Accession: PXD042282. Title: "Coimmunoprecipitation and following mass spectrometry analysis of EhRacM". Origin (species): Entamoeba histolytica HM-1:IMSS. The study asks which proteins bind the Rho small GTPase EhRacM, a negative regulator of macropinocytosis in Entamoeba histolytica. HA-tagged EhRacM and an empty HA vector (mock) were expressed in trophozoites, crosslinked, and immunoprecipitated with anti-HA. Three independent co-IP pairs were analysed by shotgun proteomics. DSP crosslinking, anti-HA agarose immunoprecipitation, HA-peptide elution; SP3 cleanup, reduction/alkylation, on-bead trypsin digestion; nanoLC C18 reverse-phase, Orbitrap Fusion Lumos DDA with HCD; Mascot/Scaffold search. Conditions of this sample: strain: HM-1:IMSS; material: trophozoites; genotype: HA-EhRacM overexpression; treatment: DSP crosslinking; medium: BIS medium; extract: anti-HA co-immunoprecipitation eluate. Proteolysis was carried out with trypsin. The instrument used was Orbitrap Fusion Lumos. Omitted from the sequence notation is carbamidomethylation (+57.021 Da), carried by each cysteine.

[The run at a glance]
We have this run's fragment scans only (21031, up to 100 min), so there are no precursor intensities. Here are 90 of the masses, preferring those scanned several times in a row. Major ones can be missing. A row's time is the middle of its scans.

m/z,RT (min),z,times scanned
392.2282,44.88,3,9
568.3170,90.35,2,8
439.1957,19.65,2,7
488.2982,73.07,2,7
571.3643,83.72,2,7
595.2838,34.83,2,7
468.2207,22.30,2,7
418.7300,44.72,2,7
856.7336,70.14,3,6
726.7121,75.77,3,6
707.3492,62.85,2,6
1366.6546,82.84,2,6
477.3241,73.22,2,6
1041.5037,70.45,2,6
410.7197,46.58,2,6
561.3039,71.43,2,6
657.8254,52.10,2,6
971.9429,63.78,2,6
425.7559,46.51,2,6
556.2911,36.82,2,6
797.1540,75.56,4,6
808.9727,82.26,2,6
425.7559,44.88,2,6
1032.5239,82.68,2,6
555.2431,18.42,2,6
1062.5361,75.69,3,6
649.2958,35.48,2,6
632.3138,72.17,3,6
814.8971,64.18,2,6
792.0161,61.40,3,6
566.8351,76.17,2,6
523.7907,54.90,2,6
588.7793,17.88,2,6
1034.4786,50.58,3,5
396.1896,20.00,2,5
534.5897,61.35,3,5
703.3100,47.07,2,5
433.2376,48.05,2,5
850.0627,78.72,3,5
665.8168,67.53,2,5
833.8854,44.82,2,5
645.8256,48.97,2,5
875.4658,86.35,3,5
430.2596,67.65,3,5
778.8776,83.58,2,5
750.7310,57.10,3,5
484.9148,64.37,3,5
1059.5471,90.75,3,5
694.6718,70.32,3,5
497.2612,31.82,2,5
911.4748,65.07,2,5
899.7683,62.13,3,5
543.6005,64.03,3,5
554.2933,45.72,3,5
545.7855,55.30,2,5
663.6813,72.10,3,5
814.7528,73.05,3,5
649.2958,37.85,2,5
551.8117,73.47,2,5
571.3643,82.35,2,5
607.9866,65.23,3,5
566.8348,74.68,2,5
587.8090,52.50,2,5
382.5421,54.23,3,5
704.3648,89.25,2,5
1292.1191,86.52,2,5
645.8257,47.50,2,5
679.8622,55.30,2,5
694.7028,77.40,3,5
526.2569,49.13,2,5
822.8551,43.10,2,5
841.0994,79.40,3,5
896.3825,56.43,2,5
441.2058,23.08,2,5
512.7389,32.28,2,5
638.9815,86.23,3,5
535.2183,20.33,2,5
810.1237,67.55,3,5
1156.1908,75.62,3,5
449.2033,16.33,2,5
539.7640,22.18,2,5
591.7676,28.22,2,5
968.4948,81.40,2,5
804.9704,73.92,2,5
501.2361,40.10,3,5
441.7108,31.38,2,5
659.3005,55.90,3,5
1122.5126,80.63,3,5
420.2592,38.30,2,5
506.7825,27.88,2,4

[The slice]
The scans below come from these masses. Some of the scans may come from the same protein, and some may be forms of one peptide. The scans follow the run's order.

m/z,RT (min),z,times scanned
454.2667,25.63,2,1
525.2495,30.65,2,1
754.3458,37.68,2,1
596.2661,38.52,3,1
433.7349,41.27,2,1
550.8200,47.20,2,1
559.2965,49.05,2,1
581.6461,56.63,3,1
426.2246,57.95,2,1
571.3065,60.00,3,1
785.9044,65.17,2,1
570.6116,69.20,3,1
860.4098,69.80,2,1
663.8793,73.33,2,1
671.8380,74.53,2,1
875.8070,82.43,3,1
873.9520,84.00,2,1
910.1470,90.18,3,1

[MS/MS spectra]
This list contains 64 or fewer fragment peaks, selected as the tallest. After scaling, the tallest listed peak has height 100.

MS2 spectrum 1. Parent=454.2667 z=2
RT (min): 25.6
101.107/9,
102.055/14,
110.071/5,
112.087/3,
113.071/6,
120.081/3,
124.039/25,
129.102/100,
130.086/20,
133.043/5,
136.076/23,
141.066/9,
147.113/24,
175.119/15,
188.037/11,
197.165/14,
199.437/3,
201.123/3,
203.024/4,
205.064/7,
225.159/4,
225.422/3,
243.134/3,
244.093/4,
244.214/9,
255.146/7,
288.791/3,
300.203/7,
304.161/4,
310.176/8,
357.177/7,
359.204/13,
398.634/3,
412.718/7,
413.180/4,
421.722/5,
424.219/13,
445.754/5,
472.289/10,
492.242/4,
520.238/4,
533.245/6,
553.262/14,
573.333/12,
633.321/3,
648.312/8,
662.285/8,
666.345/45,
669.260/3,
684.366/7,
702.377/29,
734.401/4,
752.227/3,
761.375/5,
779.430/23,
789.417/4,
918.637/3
Proposed sequence: KIIENYK (prob. 0.99)
Protein: Phosphoribulokinase /uridine kinase family protein (EHI_004610, C4LYS1)
Labelled peaks:
y1-H2O	129.10
y5	666.35
y1	147.11
y6	779.43
imm(Y)	136.08
y1-NH3	130.09
imm(E)	102.06
y4	553.26
y3	424.22
a1	101.11
y2	310.18
internal IEN	357.18
parent-NH3²⁺	445.75
internal IENY	520.24
b2-NH3	225.16
Apparently also in the isolation window: GM[+15.9949]ETLSPR, 2+, precursor 453.72. Ions: y1 175.12, b2 205.06, y3 359.20, y4 472.29, y5 573.33, y6 702.38

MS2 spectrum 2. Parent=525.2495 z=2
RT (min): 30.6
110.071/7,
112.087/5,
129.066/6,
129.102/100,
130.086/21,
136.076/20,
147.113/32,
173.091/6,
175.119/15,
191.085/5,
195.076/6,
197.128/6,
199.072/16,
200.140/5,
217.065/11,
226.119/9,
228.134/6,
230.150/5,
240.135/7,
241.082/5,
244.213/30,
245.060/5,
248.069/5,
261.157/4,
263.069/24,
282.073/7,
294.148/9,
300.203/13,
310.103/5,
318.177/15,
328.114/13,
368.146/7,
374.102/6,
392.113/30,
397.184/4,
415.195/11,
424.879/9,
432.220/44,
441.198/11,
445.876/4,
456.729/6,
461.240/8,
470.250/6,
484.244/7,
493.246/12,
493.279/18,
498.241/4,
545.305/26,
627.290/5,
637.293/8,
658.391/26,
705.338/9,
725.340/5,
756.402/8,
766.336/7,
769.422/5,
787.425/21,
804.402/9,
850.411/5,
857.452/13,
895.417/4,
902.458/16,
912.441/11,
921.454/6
Proposed sequence: M[+15.9949]DELINGNK (prob. 0.99)
Protein: Phosphoribulokinase /uridine kinase family protein (EHI_004610, C4LYS1)
Labelled peaks:
y1-H2O	129.10
y4	432.22
y1	147.11
b3	392.11
y6	658.39
y5	545.31
b2	263.07
y1-NH3	130.09
y7	787.43
b2-CH4SO	199.07
y8	902.46
y3	318.18
b3-CH4SO	328.11
y4-NH3	415.20
b4-CH4SO	441.20
b3-H2O	374.10
b2-H2O	245.06
y7-H2O	769.42
y2	261.16

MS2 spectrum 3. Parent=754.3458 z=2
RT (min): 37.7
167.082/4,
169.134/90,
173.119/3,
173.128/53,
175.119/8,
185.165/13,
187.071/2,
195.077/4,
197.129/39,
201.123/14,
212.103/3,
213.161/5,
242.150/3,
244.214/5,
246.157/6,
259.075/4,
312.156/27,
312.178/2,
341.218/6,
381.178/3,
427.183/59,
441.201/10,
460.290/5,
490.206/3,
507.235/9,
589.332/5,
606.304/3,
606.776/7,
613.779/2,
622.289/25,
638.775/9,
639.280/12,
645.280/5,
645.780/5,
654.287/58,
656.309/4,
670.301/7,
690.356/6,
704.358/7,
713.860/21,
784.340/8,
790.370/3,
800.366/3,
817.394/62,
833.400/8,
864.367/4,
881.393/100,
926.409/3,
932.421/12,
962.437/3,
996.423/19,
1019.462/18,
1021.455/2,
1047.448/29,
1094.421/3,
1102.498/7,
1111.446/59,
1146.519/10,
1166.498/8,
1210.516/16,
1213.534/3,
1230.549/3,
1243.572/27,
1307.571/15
Proposed sequence: TVPVDDPNYNM[+15.9949]AR (prob. 0.99)
Protein: Phosphoribulokinase /uridine kinase family protein (EHI_004610, C4LYS1)
Labelled peaks:
y7	881.39
internal VP-CO	169.13
y7-CH4SO	817.39
internal PVDD	427.18
y9	1111.45
y11²⁺	654.29
a2	173.13
internal VP	197.13
y9-CH4SO	1047.45
internal PVD	312.16
y11-CH4SO	1243.57
y11-CH4SO²⁺	622.29
y8	996.42
y10	1210.52
y11	1307.57
b2	201.12
y8-CH4SO	932.42
y7²⁺	441.20
y10-CH4SO	1146.52
y4	507.24
y6	784.34
y1	175.12
y5	670.30
y2	246.16
y11-NH3²⁺	645.78
y11-H2O²⁺	645.28
y7-NH3	864.37
y4-NH3	490.21
y9-NH3	1094.42
y5-CH4SO	606.30
internal PN	212.10
Apparently also in the isolation window: VIQM[+15.9949]GEEDETLAR, 2+, precursor 753.86. Ions: b2 213.16, b3 341.22, y4 460.29, y5 589.33, y6 704.36, y7 833.40, y8 962.44, y9 1019.46, y10 1166.50

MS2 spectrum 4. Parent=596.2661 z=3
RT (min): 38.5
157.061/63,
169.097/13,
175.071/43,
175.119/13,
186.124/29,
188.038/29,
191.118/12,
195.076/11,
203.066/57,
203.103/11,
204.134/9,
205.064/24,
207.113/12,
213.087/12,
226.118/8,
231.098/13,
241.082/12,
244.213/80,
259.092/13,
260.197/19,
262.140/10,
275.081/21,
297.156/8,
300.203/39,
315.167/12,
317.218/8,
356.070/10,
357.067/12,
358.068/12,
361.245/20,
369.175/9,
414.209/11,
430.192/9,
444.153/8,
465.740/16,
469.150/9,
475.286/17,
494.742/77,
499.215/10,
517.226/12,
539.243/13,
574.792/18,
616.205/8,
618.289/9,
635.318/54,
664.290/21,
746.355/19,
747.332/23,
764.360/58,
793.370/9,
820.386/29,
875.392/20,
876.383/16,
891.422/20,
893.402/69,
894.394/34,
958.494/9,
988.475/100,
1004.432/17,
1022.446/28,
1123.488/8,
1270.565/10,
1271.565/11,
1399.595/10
Proposed sequence: SDGKEFTEEECNTIK (prob. 0.99)
Protein: Phosphoribulokinase /uridine kinase family protein (EHI_004610, C4LYS1)
Labelled peaks:
y7	893.40
y6	764.36
b2	203.07
y5	635.32
a2	175.07
b8	894.39
internal GK	186.12
y8	1022.45
b7-H2O	747.33
internal CN	275.08
b6	664.29
y7-H2O	875.39
y3	361.25
y2	260.20
y6-H2O	746.36
y8-H2O	1004.43
y4	475.29
b8-H2O	876.38
internal TE	231.10
internal EE	259.09
internal TE-H2O	213.09
internal GKE	315.17
internal EE-H2O	241.08
b5	517.23
internal TE-CO	203.10
y10 13C	1271.57
b5-H2O	499.22
y10	1270.57
y11	1399.60
y5-NH3	618.29
internal DGKE	430.19
internal GKE-H2O	297.16
y9	1123.49
Apparently also in the isolation window: GM[+15.9949]PACDVEGLK, 2+, precursor 596.77. Ions: b2 205.06, y3 317.22, y7 820.39, y8 891.42, y9 988.48

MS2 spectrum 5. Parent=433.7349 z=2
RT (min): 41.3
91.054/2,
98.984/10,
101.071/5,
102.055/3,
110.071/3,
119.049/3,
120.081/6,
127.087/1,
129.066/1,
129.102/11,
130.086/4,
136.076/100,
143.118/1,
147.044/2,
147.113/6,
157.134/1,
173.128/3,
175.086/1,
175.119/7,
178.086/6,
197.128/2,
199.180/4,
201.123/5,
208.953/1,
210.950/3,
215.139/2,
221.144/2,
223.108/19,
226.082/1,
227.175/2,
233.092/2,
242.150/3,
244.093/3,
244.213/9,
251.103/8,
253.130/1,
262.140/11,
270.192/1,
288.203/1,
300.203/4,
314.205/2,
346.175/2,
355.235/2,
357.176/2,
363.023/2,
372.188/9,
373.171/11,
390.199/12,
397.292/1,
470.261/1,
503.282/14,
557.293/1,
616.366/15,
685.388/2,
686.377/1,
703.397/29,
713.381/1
Proposed sequence: YSLIQDK (prob. 0.99)
Protein: Phosphoribulokinase /uridine kinase family protein (EHI_004610, C4LYS1)
Labelled peaks:
imm(Y)	136.08
y6	703.40
a2	223.11
y5	616.37
y4	503.28
y3	390.20
y3-NH3	373.17
y1-H2O	129.10
y2	262.14
y3-H2O	372.19
b2	251.10
y1	147.11
internal SL	201.12
imm(Q)	101.07
y1-NH3	130.09
internal LI-CO	199.18
internal IQ	242.15
internal SL-CO	173.13
internal QD	244.09
b2-H2O	233.09
b3-H2O	346.18
internal SLI	314.21
y6-H2O	685.39
internal IQD	357.18
internal LIQ	355.24
internal LI	227.18
y6-NH3	686.38
internal LIQD	470.26

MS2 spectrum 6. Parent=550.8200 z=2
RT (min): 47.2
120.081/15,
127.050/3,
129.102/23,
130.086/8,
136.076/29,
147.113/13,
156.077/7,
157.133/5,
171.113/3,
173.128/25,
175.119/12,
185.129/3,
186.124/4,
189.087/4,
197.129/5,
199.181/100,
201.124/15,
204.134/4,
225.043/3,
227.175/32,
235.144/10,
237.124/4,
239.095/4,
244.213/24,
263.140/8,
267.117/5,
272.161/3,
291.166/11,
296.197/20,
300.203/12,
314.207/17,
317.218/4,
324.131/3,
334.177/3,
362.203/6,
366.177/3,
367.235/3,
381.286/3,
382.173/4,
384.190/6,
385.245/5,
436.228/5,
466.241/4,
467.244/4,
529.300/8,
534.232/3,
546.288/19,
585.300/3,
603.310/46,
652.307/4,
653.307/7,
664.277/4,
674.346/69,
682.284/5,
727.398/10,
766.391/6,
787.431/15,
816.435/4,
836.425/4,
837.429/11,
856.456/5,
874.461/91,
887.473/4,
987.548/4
Proposed sequence: LISIAGPSASGK (prob. 0.99)
Protein: Phosphoribulokinase /uridine kinase family protein (EHI_004610, C4LYS1)
Labelled peaks:
a2	199.18
y10	874.46
y8	674.35
y7	603.31
b2	227.18
internal IS-CO	173.13
y1-H2O	129.10
b3-H2O	296.20
y6	546.29
b3	314.21
y9	787.43
internal IS	201.12
y1	147.11
y3	291.17
y1-NH3	130.09
y4	362.20
y10-H2O	856.46
internal IA-CO	157.13
internal ISIA	385.25
y2-H2O	186.12
y11	987.55
y2	204.13
internal SIA	272.16
y7-H2O	585.30
internal IA	185.13

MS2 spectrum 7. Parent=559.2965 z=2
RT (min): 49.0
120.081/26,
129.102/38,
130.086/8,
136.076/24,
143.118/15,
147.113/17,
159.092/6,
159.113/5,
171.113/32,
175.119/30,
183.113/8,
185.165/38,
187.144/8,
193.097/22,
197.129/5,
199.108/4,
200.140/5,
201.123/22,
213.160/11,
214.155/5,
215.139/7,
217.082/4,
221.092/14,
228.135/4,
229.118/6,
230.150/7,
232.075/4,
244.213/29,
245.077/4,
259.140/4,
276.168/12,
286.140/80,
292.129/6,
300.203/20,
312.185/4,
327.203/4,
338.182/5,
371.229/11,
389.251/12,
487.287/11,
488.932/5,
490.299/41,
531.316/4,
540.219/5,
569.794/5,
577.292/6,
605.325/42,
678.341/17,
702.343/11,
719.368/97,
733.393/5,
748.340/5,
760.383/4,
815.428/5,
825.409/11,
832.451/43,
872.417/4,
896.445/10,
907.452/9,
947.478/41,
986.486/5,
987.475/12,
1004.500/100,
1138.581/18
Proposed sequence: LGDLNDTLTR (prob. 0.99)
Protein: Phosphoribulokinase /uridine kinase family protein (EHI_004610, C4LYS1)
Labelled peaks:
y9	1004.50
y6	719.37
b3	286.14
y7	832.45
y5	605.33
y8	947.48
y4	490.30
b2	171.11
y1	175.12
internal DL-CO	201.12
a2	143.12
y9-NH3	987.48
y2	276.17
y3	389.25
y6-NH3	702.34
internal TL-CO	187.14
internal TL	215.14
internal DL	229.12
internal TL-H2O	197.13
y9-H2O	986.49
internal LN-CO	200.14
y7-NH3	815.43
y2-NH3	259.14
internal LN	228.14
internal DT	217.08

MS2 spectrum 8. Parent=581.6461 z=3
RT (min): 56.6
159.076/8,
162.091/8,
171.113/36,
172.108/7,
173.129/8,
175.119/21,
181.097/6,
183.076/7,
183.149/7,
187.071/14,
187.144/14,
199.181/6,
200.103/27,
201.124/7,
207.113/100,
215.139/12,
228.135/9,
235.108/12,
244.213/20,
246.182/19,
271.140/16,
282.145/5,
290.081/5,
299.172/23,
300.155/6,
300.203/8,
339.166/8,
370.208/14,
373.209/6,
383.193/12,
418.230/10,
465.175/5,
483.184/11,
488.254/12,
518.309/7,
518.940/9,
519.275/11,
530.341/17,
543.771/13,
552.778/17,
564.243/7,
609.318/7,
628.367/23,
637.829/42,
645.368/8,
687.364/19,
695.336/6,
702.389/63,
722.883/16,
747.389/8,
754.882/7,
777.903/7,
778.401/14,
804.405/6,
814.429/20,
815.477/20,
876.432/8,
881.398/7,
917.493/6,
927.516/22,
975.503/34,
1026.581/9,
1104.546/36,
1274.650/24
Proposed sequence: VAQAVGIECIGDLNKR (prob. 0.99)
Protein: Phosphoribulokinase /uridine kinase family protein (EHI_004610, C4LYS1)
Labelled peaks:
y6	702.39
y11²⁺	637.83
b2	171.11
y9	1104.55
y8	975.50
internal AQ	200.10
y11	1274.65
b3	299.17
y1	175.12
y7	815.48
y12²⁺	687.36
y4	530.34
y9²⁺	552.78
internal AQA	271.14
y13²⁺	722.88
y14-NH3²⁺	778.40
b4	370.21
y9-H2O²⁺	543.77
y8²⁺	488.25
internal LN	228.14
y5	645.37
internal AQ-CO	172.11
y10²⁺	609.32
y14-H2O²⁺	777.90
internal GIE	300.16
b3-NH3	282.15
internal EC	290.08
Apparently also in the isolation window: SFEDTHVIGEPIGDVK, 3+, precursor 581.62. Ions: b2 235.11, y2 246.18, y4 418.23, y6 628.37, y8 814.43, y9 927.52, y10 1026.58

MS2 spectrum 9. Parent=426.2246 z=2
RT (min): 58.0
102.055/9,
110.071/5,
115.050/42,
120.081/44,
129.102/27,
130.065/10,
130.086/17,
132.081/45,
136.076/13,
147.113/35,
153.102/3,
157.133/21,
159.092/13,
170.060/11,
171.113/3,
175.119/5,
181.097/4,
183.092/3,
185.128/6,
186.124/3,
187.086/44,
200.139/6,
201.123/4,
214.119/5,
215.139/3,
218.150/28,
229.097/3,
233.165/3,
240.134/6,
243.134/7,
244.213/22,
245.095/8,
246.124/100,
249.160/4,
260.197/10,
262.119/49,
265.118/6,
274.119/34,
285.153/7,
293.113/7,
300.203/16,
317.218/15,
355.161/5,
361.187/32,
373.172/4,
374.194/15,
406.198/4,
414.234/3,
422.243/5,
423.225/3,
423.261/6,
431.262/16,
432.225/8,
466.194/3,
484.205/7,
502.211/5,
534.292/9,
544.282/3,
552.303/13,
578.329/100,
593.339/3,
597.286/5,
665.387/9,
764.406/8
Proposed sequence: SWFNVAK (prob. 0.99)
Protein: Phosphoribulokinase /uridine kinase family protein (EHI_004610, C4LYS1)
Labelled peaks:
y5	578.33
a2	246.12
internal FN	262.12
imm(F)	120.08
y1	147.11
b2	274.12
internal FNV	361.19
y2	218.15
y1-H2O	129.10
y1-NH3	130.09
y4	431.26
y6-NH3²⁺	374.19
y3	317.22
imm(W)	159.09
internal FNVA	432.23
y6	764.41
y2-H2O	200.14
internal NV	214.12
y2-NH3	201.12
internal NV-CO	186.12
internal VA	171.11
y4-NH3	414.23

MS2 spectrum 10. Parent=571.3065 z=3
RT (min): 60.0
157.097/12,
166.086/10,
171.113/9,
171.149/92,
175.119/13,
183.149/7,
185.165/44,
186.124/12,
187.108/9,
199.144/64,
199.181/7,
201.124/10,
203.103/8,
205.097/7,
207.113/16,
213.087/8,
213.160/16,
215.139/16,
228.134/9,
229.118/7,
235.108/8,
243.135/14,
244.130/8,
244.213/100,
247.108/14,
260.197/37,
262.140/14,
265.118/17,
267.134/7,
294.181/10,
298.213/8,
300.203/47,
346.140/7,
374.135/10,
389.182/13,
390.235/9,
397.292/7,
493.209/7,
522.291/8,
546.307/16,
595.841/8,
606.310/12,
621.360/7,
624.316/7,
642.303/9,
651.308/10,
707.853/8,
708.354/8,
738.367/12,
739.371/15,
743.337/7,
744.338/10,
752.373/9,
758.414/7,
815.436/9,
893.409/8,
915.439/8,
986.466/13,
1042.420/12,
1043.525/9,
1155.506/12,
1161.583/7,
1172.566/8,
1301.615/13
Proposed sequence: VVVIEENNGHVFDLK (prob. 0.99)
Protein: WD domain containing protein (EHI_140490, C4M3M2)
Labelled peaks:
a2	171.15
b2	199.14
y2	260.20
y11	1301.62
y11²⁺	651.31
y9	1043.53
y11-H2O²⁺	642.30
y7	815.44
y12²⁺ 13C	708.35
y12²⁺	707.85
b3	298.21
y4	522.29
y10	1172.57
y5	621.36
y6	758.41

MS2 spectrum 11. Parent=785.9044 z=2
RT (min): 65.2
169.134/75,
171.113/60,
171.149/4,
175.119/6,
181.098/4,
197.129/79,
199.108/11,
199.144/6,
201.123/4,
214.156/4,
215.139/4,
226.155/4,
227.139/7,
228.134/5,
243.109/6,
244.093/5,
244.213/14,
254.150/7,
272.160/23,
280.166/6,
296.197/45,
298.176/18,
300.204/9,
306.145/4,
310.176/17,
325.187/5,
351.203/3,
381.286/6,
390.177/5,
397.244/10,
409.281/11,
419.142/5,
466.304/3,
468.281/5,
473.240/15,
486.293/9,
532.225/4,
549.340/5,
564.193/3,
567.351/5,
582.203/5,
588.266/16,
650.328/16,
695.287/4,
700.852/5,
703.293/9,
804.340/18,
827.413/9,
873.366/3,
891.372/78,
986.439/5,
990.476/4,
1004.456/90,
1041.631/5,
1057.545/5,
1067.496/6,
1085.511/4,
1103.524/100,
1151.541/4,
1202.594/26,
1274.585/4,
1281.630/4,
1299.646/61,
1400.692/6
Proposed sequence: GITPVVLSTDDYYK (prob. 0.99)
Protein: Phosphoribulokinase /uridine kinase family protein (EHI_004610, C4LYS1)
Labelled peaks:
y9	1103.52
y8	1004.46
internal PV	197.13
y7	891.37
internal PV-CO	169.13
y11	1299.65
b2	171.11
internal PVV	296.20
y10	1202.59
b3	272.16
y6	804.34
internal TPV	298.18
y2	310.18
y11²⁺	650.33
y4	588.27
y3	473.24
internal TP	199.11
internal PVVL	409.28
internal TPVV	397.24
y5	703.29
b3-H2O	254.15
internal VV	199.14
internal TPV-H2O	280.17
y12	1400.69
internal STDD	419.14
b5	468.28
b6-H2O	549.34
y12²⁺	700.85
b6	567.35
y8-H2O	986.44
internal TP-H2O	181.10
y11-H2O	1281.63
internal LS	201.12
internal VV-CO	171.15
y9-H2O	1085.51
internal IT	215.14
y7-H2O	873.37
b4-H2O	351.20

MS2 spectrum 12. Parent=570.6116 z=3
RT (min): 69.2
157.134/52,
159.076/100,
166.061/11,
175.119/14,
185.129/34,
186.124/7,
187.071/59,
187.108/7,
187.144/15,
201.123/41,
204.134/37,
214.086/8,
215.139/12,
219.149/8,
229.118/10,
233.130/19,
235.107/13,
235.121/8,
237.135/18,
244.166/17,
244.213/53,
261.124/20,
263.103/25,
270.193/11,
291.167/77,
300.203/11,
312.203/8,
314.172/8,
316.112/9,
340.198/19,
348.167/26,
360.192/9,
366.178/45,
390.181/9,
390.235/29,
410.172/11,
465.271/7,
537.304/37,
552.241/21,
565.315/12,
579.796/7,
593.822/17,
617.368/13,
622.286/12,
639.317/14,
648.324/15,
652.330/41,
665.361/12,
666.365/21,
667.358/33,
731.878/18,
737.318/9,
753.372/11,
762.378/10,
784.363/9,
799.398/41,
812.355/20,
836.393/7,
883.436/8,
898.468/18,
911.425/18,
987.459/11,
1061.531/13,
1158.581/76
Proposed sequence: GEEVHPYVFDFVSGK (prob. 0.99)
Protein: Phosphoribulokinase /uridine kinase family protein (EHI_004610, C4LYS1)
Labelled peaks:
a2	159.08
y3	291.17
y10	1158.58
b2	187.07
internal EVH	366.18
y7	799.40
y6	652.33
internal EV-CO	201.12
y5	537.30
y2	204.13
y4	390.24
internal EVH-H2O	348.17
internal FD	263.10
b5	552.24
internal PY	261.12
b7	812.36
internal PY-CO	233.13
internal VH	237.14
b8	911.43
y8	898.47
y11²⁺	648.32
y11-H2O²⁺	639.32
internal FD-CO	235.11
y9	1061.53
internal PYVFD	622.29
internal FDF	410.17
y13-H2O²⁺	753.37
y13²⁺	762.38
internal EV	229.12
b3	316.11
internal PYV	360.19
a7	784.36
a8	883.44
internal HP	235.12
y2-H2O	186.12
y2-NH3	187.11
y10²⁺	579.80

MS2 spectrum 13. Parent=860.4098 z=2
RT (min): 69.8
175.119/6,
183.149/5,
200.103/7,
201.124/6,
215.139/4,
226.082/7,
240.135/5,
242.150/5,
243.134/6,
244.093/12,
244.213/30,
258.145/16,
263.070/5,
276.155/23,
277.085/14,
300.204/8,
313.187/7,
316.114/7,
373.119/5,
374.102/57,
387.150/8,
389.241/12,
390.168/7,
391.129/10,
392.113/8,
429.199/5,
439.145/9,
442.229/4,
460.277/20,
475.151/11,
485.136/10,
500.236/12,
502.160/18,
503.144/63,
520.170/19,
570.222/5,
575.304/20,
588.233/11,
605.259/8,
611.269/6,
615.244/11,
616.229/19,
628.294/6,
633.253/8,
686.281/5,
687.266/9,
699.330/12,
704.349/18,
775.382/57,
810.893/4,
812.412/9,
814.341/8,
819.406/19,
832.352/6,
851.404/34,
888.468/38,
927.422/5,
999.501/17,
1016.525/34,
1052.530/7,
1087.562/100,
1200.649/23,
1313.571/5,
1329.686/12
Proposed sequence: QDM[+15.9949]EIAQIAEDAIEK (prob. 0.99)
Protein: Phosphoribulokinase /uridine kinase family protein (EHI_004610, C4LYS1)
Labelled peaks:
y10	1087.56
b4-NH3	503.14
b3-NH3	374.10
y7	775.38
y8	888.47
parent-H2O²⁺	851.40
y9	1016.53
y2	276.16
y11	1200.65
y4	460.28
y5	575.30
b4	520.17
b5-NH3	616.23
b4-H2O	502.16
y6	704.35
y9-NH3	999.50
y2-H2O	258.15
internal M[+15.9949]E	277.09
b2	244.09
y12	1329.69
y3	389.24
b5-H2O	615.24
b3	391.13
b6-NH3	687.27
internal DM[+15.9949]E	392.11
internal AEDA	387.15
a5	605.26
b7-H2O	814.34
b5	633.25
internal IAQ	313.19
internal AQ	200.10
internal M[+15.9949]EI	390.17
b2-H2O	226.08
internal AED	316.11
b7	832.35
internal EI	243.13
b3-H2O	373.12
internal IAED	429.20
internal QI	242.15
b8-H2O	927.42
b6-H2O	686.28
internal DM[+15.9949]	263.07
b12-H2O	1313.57
internal EI-CO	215.14
internal EIAQ	442.23

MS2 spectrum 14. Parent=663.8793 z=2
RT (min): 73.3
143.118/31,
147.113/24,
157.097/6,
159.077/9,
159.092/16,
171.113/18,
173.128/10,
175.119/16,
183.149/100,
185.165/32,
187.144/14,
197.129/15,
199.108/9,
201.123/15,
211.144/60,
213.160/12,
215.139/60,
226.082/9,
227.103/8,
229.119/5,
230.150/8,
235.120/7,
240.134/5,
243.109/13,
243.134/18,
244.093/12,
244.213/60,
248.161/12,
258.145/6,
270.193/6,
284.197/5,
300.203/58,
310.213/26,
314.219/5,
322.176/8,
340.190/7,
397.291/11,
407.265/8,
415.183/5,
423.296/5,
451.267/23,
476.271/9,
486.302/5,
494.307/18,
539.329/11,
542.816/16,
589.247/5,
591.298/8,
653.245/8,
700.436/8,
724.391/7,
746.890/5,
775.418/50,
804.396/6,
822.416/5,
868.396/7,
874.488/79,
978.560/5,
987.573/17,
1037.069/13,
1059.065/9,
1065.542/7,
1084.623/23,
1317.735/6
Proposed sequence: ELPIVLADDITK (prob. 0.99)
Protein: Rho guanine nucleotide exchange factor, putative (EHI_044760, C4LT95)
Labelled peaks:
y8	874.49
a2	215.14
y7	775.42
internal PIV	310.21
y1	147.11
y10	1084.62
b2	243.13
y9	987.57
y10²⁺	542.82
y2	248.16
y4	476.27
y5	591.30
y2-H2O	230.15
b3-H2O	322.18
b3	340.19
internal VLA	284.20
internal LADD	415.18
internal LPIV	423.30

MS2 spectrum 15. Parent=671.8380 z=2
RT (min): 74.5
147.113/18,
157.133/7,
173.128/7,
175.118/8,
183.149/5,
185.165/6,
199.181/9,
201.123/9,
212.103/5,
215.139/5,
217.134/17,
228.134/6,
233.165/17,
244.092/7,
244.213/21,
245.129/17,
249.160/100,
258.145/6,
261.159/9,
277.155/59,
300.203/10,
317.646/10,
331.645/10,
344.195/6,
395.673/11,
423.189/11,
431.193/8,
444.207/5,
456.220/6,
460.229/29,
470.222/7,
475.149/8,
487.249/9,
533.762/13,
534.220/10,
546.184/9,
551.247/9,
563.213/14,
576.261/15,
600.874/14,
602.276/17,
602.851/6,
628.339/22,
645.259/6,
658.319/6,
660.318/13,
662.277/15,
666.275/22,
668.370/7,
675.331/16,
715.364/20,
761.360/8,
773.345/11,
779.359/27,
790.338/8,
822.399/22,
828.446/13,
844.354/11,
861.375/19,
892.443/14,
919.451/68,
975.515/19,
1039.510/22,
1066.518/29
Proposed sequence: YIFPFVDQADK (prob. 0.99)
Protein: Phosphoribulokinase /uridine kinase family protein (EHI_004610, C4LYS1)
Labelled peaks:
a2	249.16
y8	919.45
b2	277.16
y9	1066.52
y8²⁺	460.23
y7	822.40
y1	147.11
y6	675.33
y5	576.26
y9²⁺	533.76
internal PFV	344.20
internal PFVDQA	658.32
y4-NH3	444.21

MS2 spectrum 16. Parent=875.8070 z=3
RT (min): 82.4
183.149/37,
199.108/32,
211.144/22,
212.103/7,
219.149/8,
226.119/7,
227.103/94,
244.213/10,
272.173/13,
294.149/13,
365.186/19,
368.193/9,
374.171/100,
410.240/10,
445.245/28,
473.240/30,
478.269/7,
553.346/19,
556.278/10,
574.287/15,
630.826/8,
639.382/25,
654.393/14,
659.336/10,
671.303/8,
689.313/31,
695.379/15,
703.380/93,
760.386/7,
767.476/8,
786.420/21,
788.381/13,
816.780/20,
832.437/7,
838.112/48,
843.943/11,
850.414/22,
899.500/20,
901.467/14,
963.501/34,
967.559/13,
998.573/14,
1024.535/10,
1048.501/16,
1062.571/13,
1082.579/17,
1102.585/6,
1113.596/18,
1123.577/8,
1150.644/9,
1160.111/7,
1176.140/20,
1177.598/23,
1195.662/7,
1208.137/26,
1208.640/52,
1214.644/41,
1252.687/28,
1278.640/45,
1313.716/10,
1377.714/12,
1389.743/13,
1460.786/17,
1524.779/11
Proposed sequence: LPPNGVIVM[+15.9949]EGLHGIDEALTPAIPR (prob. 0.99)
Protein: Phosphoribulokinase /uridine kinase family protein (EHI_004610, C4LYS1)
Labelled peaks:
y23²⁺ 13C	1208.64
y24³⁺	838.11
a2	183.15
y12	1252.69
y23²⁺	1208.14
b2	211.14
y23-CH4SO²⁺	1176.14
y5	553.35
y10	1082.58
y13²⁺	695.38
y6	654.39
y13	1389.74
y9	967.56
y2	272.17
y19²⁺	1024.54
b11	1123.58
y7	767.48
y11	1195.66
y21²⁺	1102.59

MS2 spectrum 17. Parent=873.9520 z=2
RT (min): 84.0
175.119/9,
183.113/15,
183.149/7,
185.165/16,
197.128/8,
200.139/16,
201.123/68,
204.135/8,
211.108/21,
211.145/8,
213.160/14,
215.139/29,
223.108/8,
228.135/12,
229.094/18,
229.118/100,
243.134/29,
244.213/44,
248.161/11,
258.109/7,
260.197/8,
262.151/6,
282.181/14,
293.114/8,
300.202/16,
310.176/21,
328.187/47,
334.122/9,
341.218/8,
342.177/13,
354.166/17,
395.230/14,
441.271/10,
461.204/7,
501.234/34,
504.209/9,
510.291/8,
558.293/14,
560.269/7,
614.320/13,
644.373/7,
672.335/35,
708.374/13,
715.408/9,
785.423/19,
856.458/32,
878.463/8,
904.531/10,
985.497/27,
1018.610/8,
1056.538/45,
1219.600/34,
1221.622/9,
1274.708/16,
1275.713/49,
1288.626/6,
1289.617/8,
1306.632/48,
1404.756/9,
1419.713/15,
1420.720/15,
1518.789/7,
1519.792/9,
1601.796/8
Proposed sequence: EVVLSYAEAINYFTK (prob. 0.99)
Protein: Phosphoribulokinase /uridine kinase family protein (EHI_004610, C4LYS1)
Labelled peaks:
b2	229.12
a2	201.12
y11	1306.63
b3	328.19
y9	1056.54
y5	672.34
y10	1219.60
y7	856.46
y8	985.50
b3-H2O	310.18
b2-H2O	211.11
y6	785.42
internal IN-CO	200.14
internal VL-CO	185.17
y12 13C	1420.72
y12	1419.71
y3	395.23
y4	558.29
internal VL	213.16
internal IN	228.14
y2	248.16
b4	441.27
y13 13C	1519.79
y11-NH3	1289.62
b5-H2O	510.29
y13	1518.79
y11-H2O	1288.63

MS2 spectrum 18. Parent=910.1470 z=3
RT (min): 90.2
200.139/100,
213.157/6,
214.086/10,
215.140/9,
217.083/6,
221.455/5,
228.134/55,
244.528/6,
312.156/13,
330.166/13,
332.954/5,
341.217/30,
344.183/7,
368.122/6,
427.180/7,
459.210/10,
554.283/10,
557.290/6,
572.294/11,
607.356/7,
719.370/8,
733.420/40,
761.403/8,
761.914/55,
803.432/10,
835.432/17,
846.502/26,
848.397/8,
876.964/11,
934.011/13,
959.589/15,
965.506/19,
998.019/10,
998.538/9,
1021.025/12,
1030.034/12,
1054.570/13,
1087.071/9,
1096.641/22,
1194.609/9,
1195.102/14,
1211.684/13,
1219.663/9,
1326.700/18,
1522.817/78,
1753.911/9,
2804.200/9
Proposed sequence: NLLDTLELFM[+15.9949]PVDDHLIGSTSLIR (prob. 0.99)
Protein: Phosphoribulokinase /uridine kinase family protein (EHI_004610, C4LYS1)
Labelled peaks:
a2	200.14
y14	1522.82
y14²⁺	761.91
b2	228.13
y7	733.42
b3	341.22
y8	846.50
y10	1096.64
y17²⁺	965.51
y12	1326.70
y15²⁺	835.43
y9	959.59
y21²⁺ 13C	1195.10
internal PVD	312.16
y11	1211.68
internal LDT	330.17
y18-H2O²⁺	1021.03
y18²⁺	1030.03
internal DTLE	459.21
y15-CH4SO²⁺	803.43
internal TL	215.14
y21²⁺	1194.61
internal TLE	344.18
internal PVDD	427.18
internal DT	217.08
b5	557.29
internal DDH	368.12

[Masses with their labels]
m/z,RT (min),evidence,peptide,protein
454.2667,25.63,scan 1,KIIENYK,Phosphoribulokinase /uridine kinase family protein (C4LYS1)
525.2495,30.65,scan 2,M[+15.9949]DELINGNK,Phosphoribulokinase /uridine kinase family protein (C4LYS1)
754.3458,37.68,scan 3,TVPVDDPNYNM[+15.9949]AR,Phosphoribulokinase /uridine kinase family protein (C4LYS1)
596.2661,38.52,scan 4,SDGKEFTEEECNTIK,Phosphoribulokinase /uridine kinase family protein (C4LYS1)
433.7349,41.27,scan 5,YSLIQDK,Phosphoribulokinase /uridine kinase family protein (C4LYS1)
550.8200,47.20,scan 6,LISIAGPSASGK,Phosphoribulokinase /uridine kinase family protein (C4LYS1)
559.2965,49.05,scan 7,LGDLNDTLTR,Phosphoribulokinase /uridine kinase family protein (C4LYS1)
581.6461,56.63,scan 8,VAQAVGIECIGDLNKR,Phosphoribulokinase /uridine kinase family protein (C4LYS1)
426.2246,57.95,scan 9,SWFNVAK,Phosphoribulokinase /uridine kinase family protein (C4LYS1)
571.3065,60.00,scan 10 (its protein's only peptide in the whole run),VVVIEENNGHVFDLK,WD domain containing protein (C4M3M2) (rests on one peptide)
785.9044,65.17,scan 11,GITPVVLSTDDYYK,Phosphoribulokinase /uridine kinase family protein (C4LYS1)
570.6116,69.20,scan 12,GEEVHPYVFDFVSGK,Phosphoribulokinase /uridine kinase family protein (C4LYS1)
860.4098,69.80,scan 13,QDM[+15.9949]EIAQIAEDAIEK,Phosphoribulokinase /uridine kinase family protein (C4LYS1)
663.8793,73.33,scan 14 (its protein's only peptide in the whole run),ELPIVLADDITK,"Rho guanine nucleotide exchange factor, putative (C4LT95) (rests on one peptide)"
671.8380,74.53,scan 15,YIFPFVDQADK,Phosphoribulokinase /uridine kinase family protein (C4LYS1)
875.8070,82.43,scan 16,LPPNGVIVM[+15.9949]EGLHGIDEALTPAIPR,Phosphoribulokinase /uridine kinase family protein (C4LYS1)
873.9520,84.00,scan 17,EVVLSYAEAINYFTK,Phosphoribulokinase /uridine kinase family protein (C4LYS1)
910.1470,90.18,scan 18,NLLDTLELFM[+15.9949]PVDDHLIGSTSLIR,Phosphoribulokinase /uridine kinase family protein (C4LYS1)

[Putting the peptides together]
- Scans 1, 2, 3, 4, 5, 6, 7, 8, 9, 11, 12, 13, 15, 16, 17 and 18: 16 peptides of Phosphoribulokinase /uridine kinase family protein (EHI_004610, C4LYS1). These scans cover residues 132-146, 149-157, 161-175, 252-258, 263-278, 294-308, 316-327, 342-355, 378-387, 391-412, 416-440, 490-496, 501-511 and 534-570 of its 579 residues.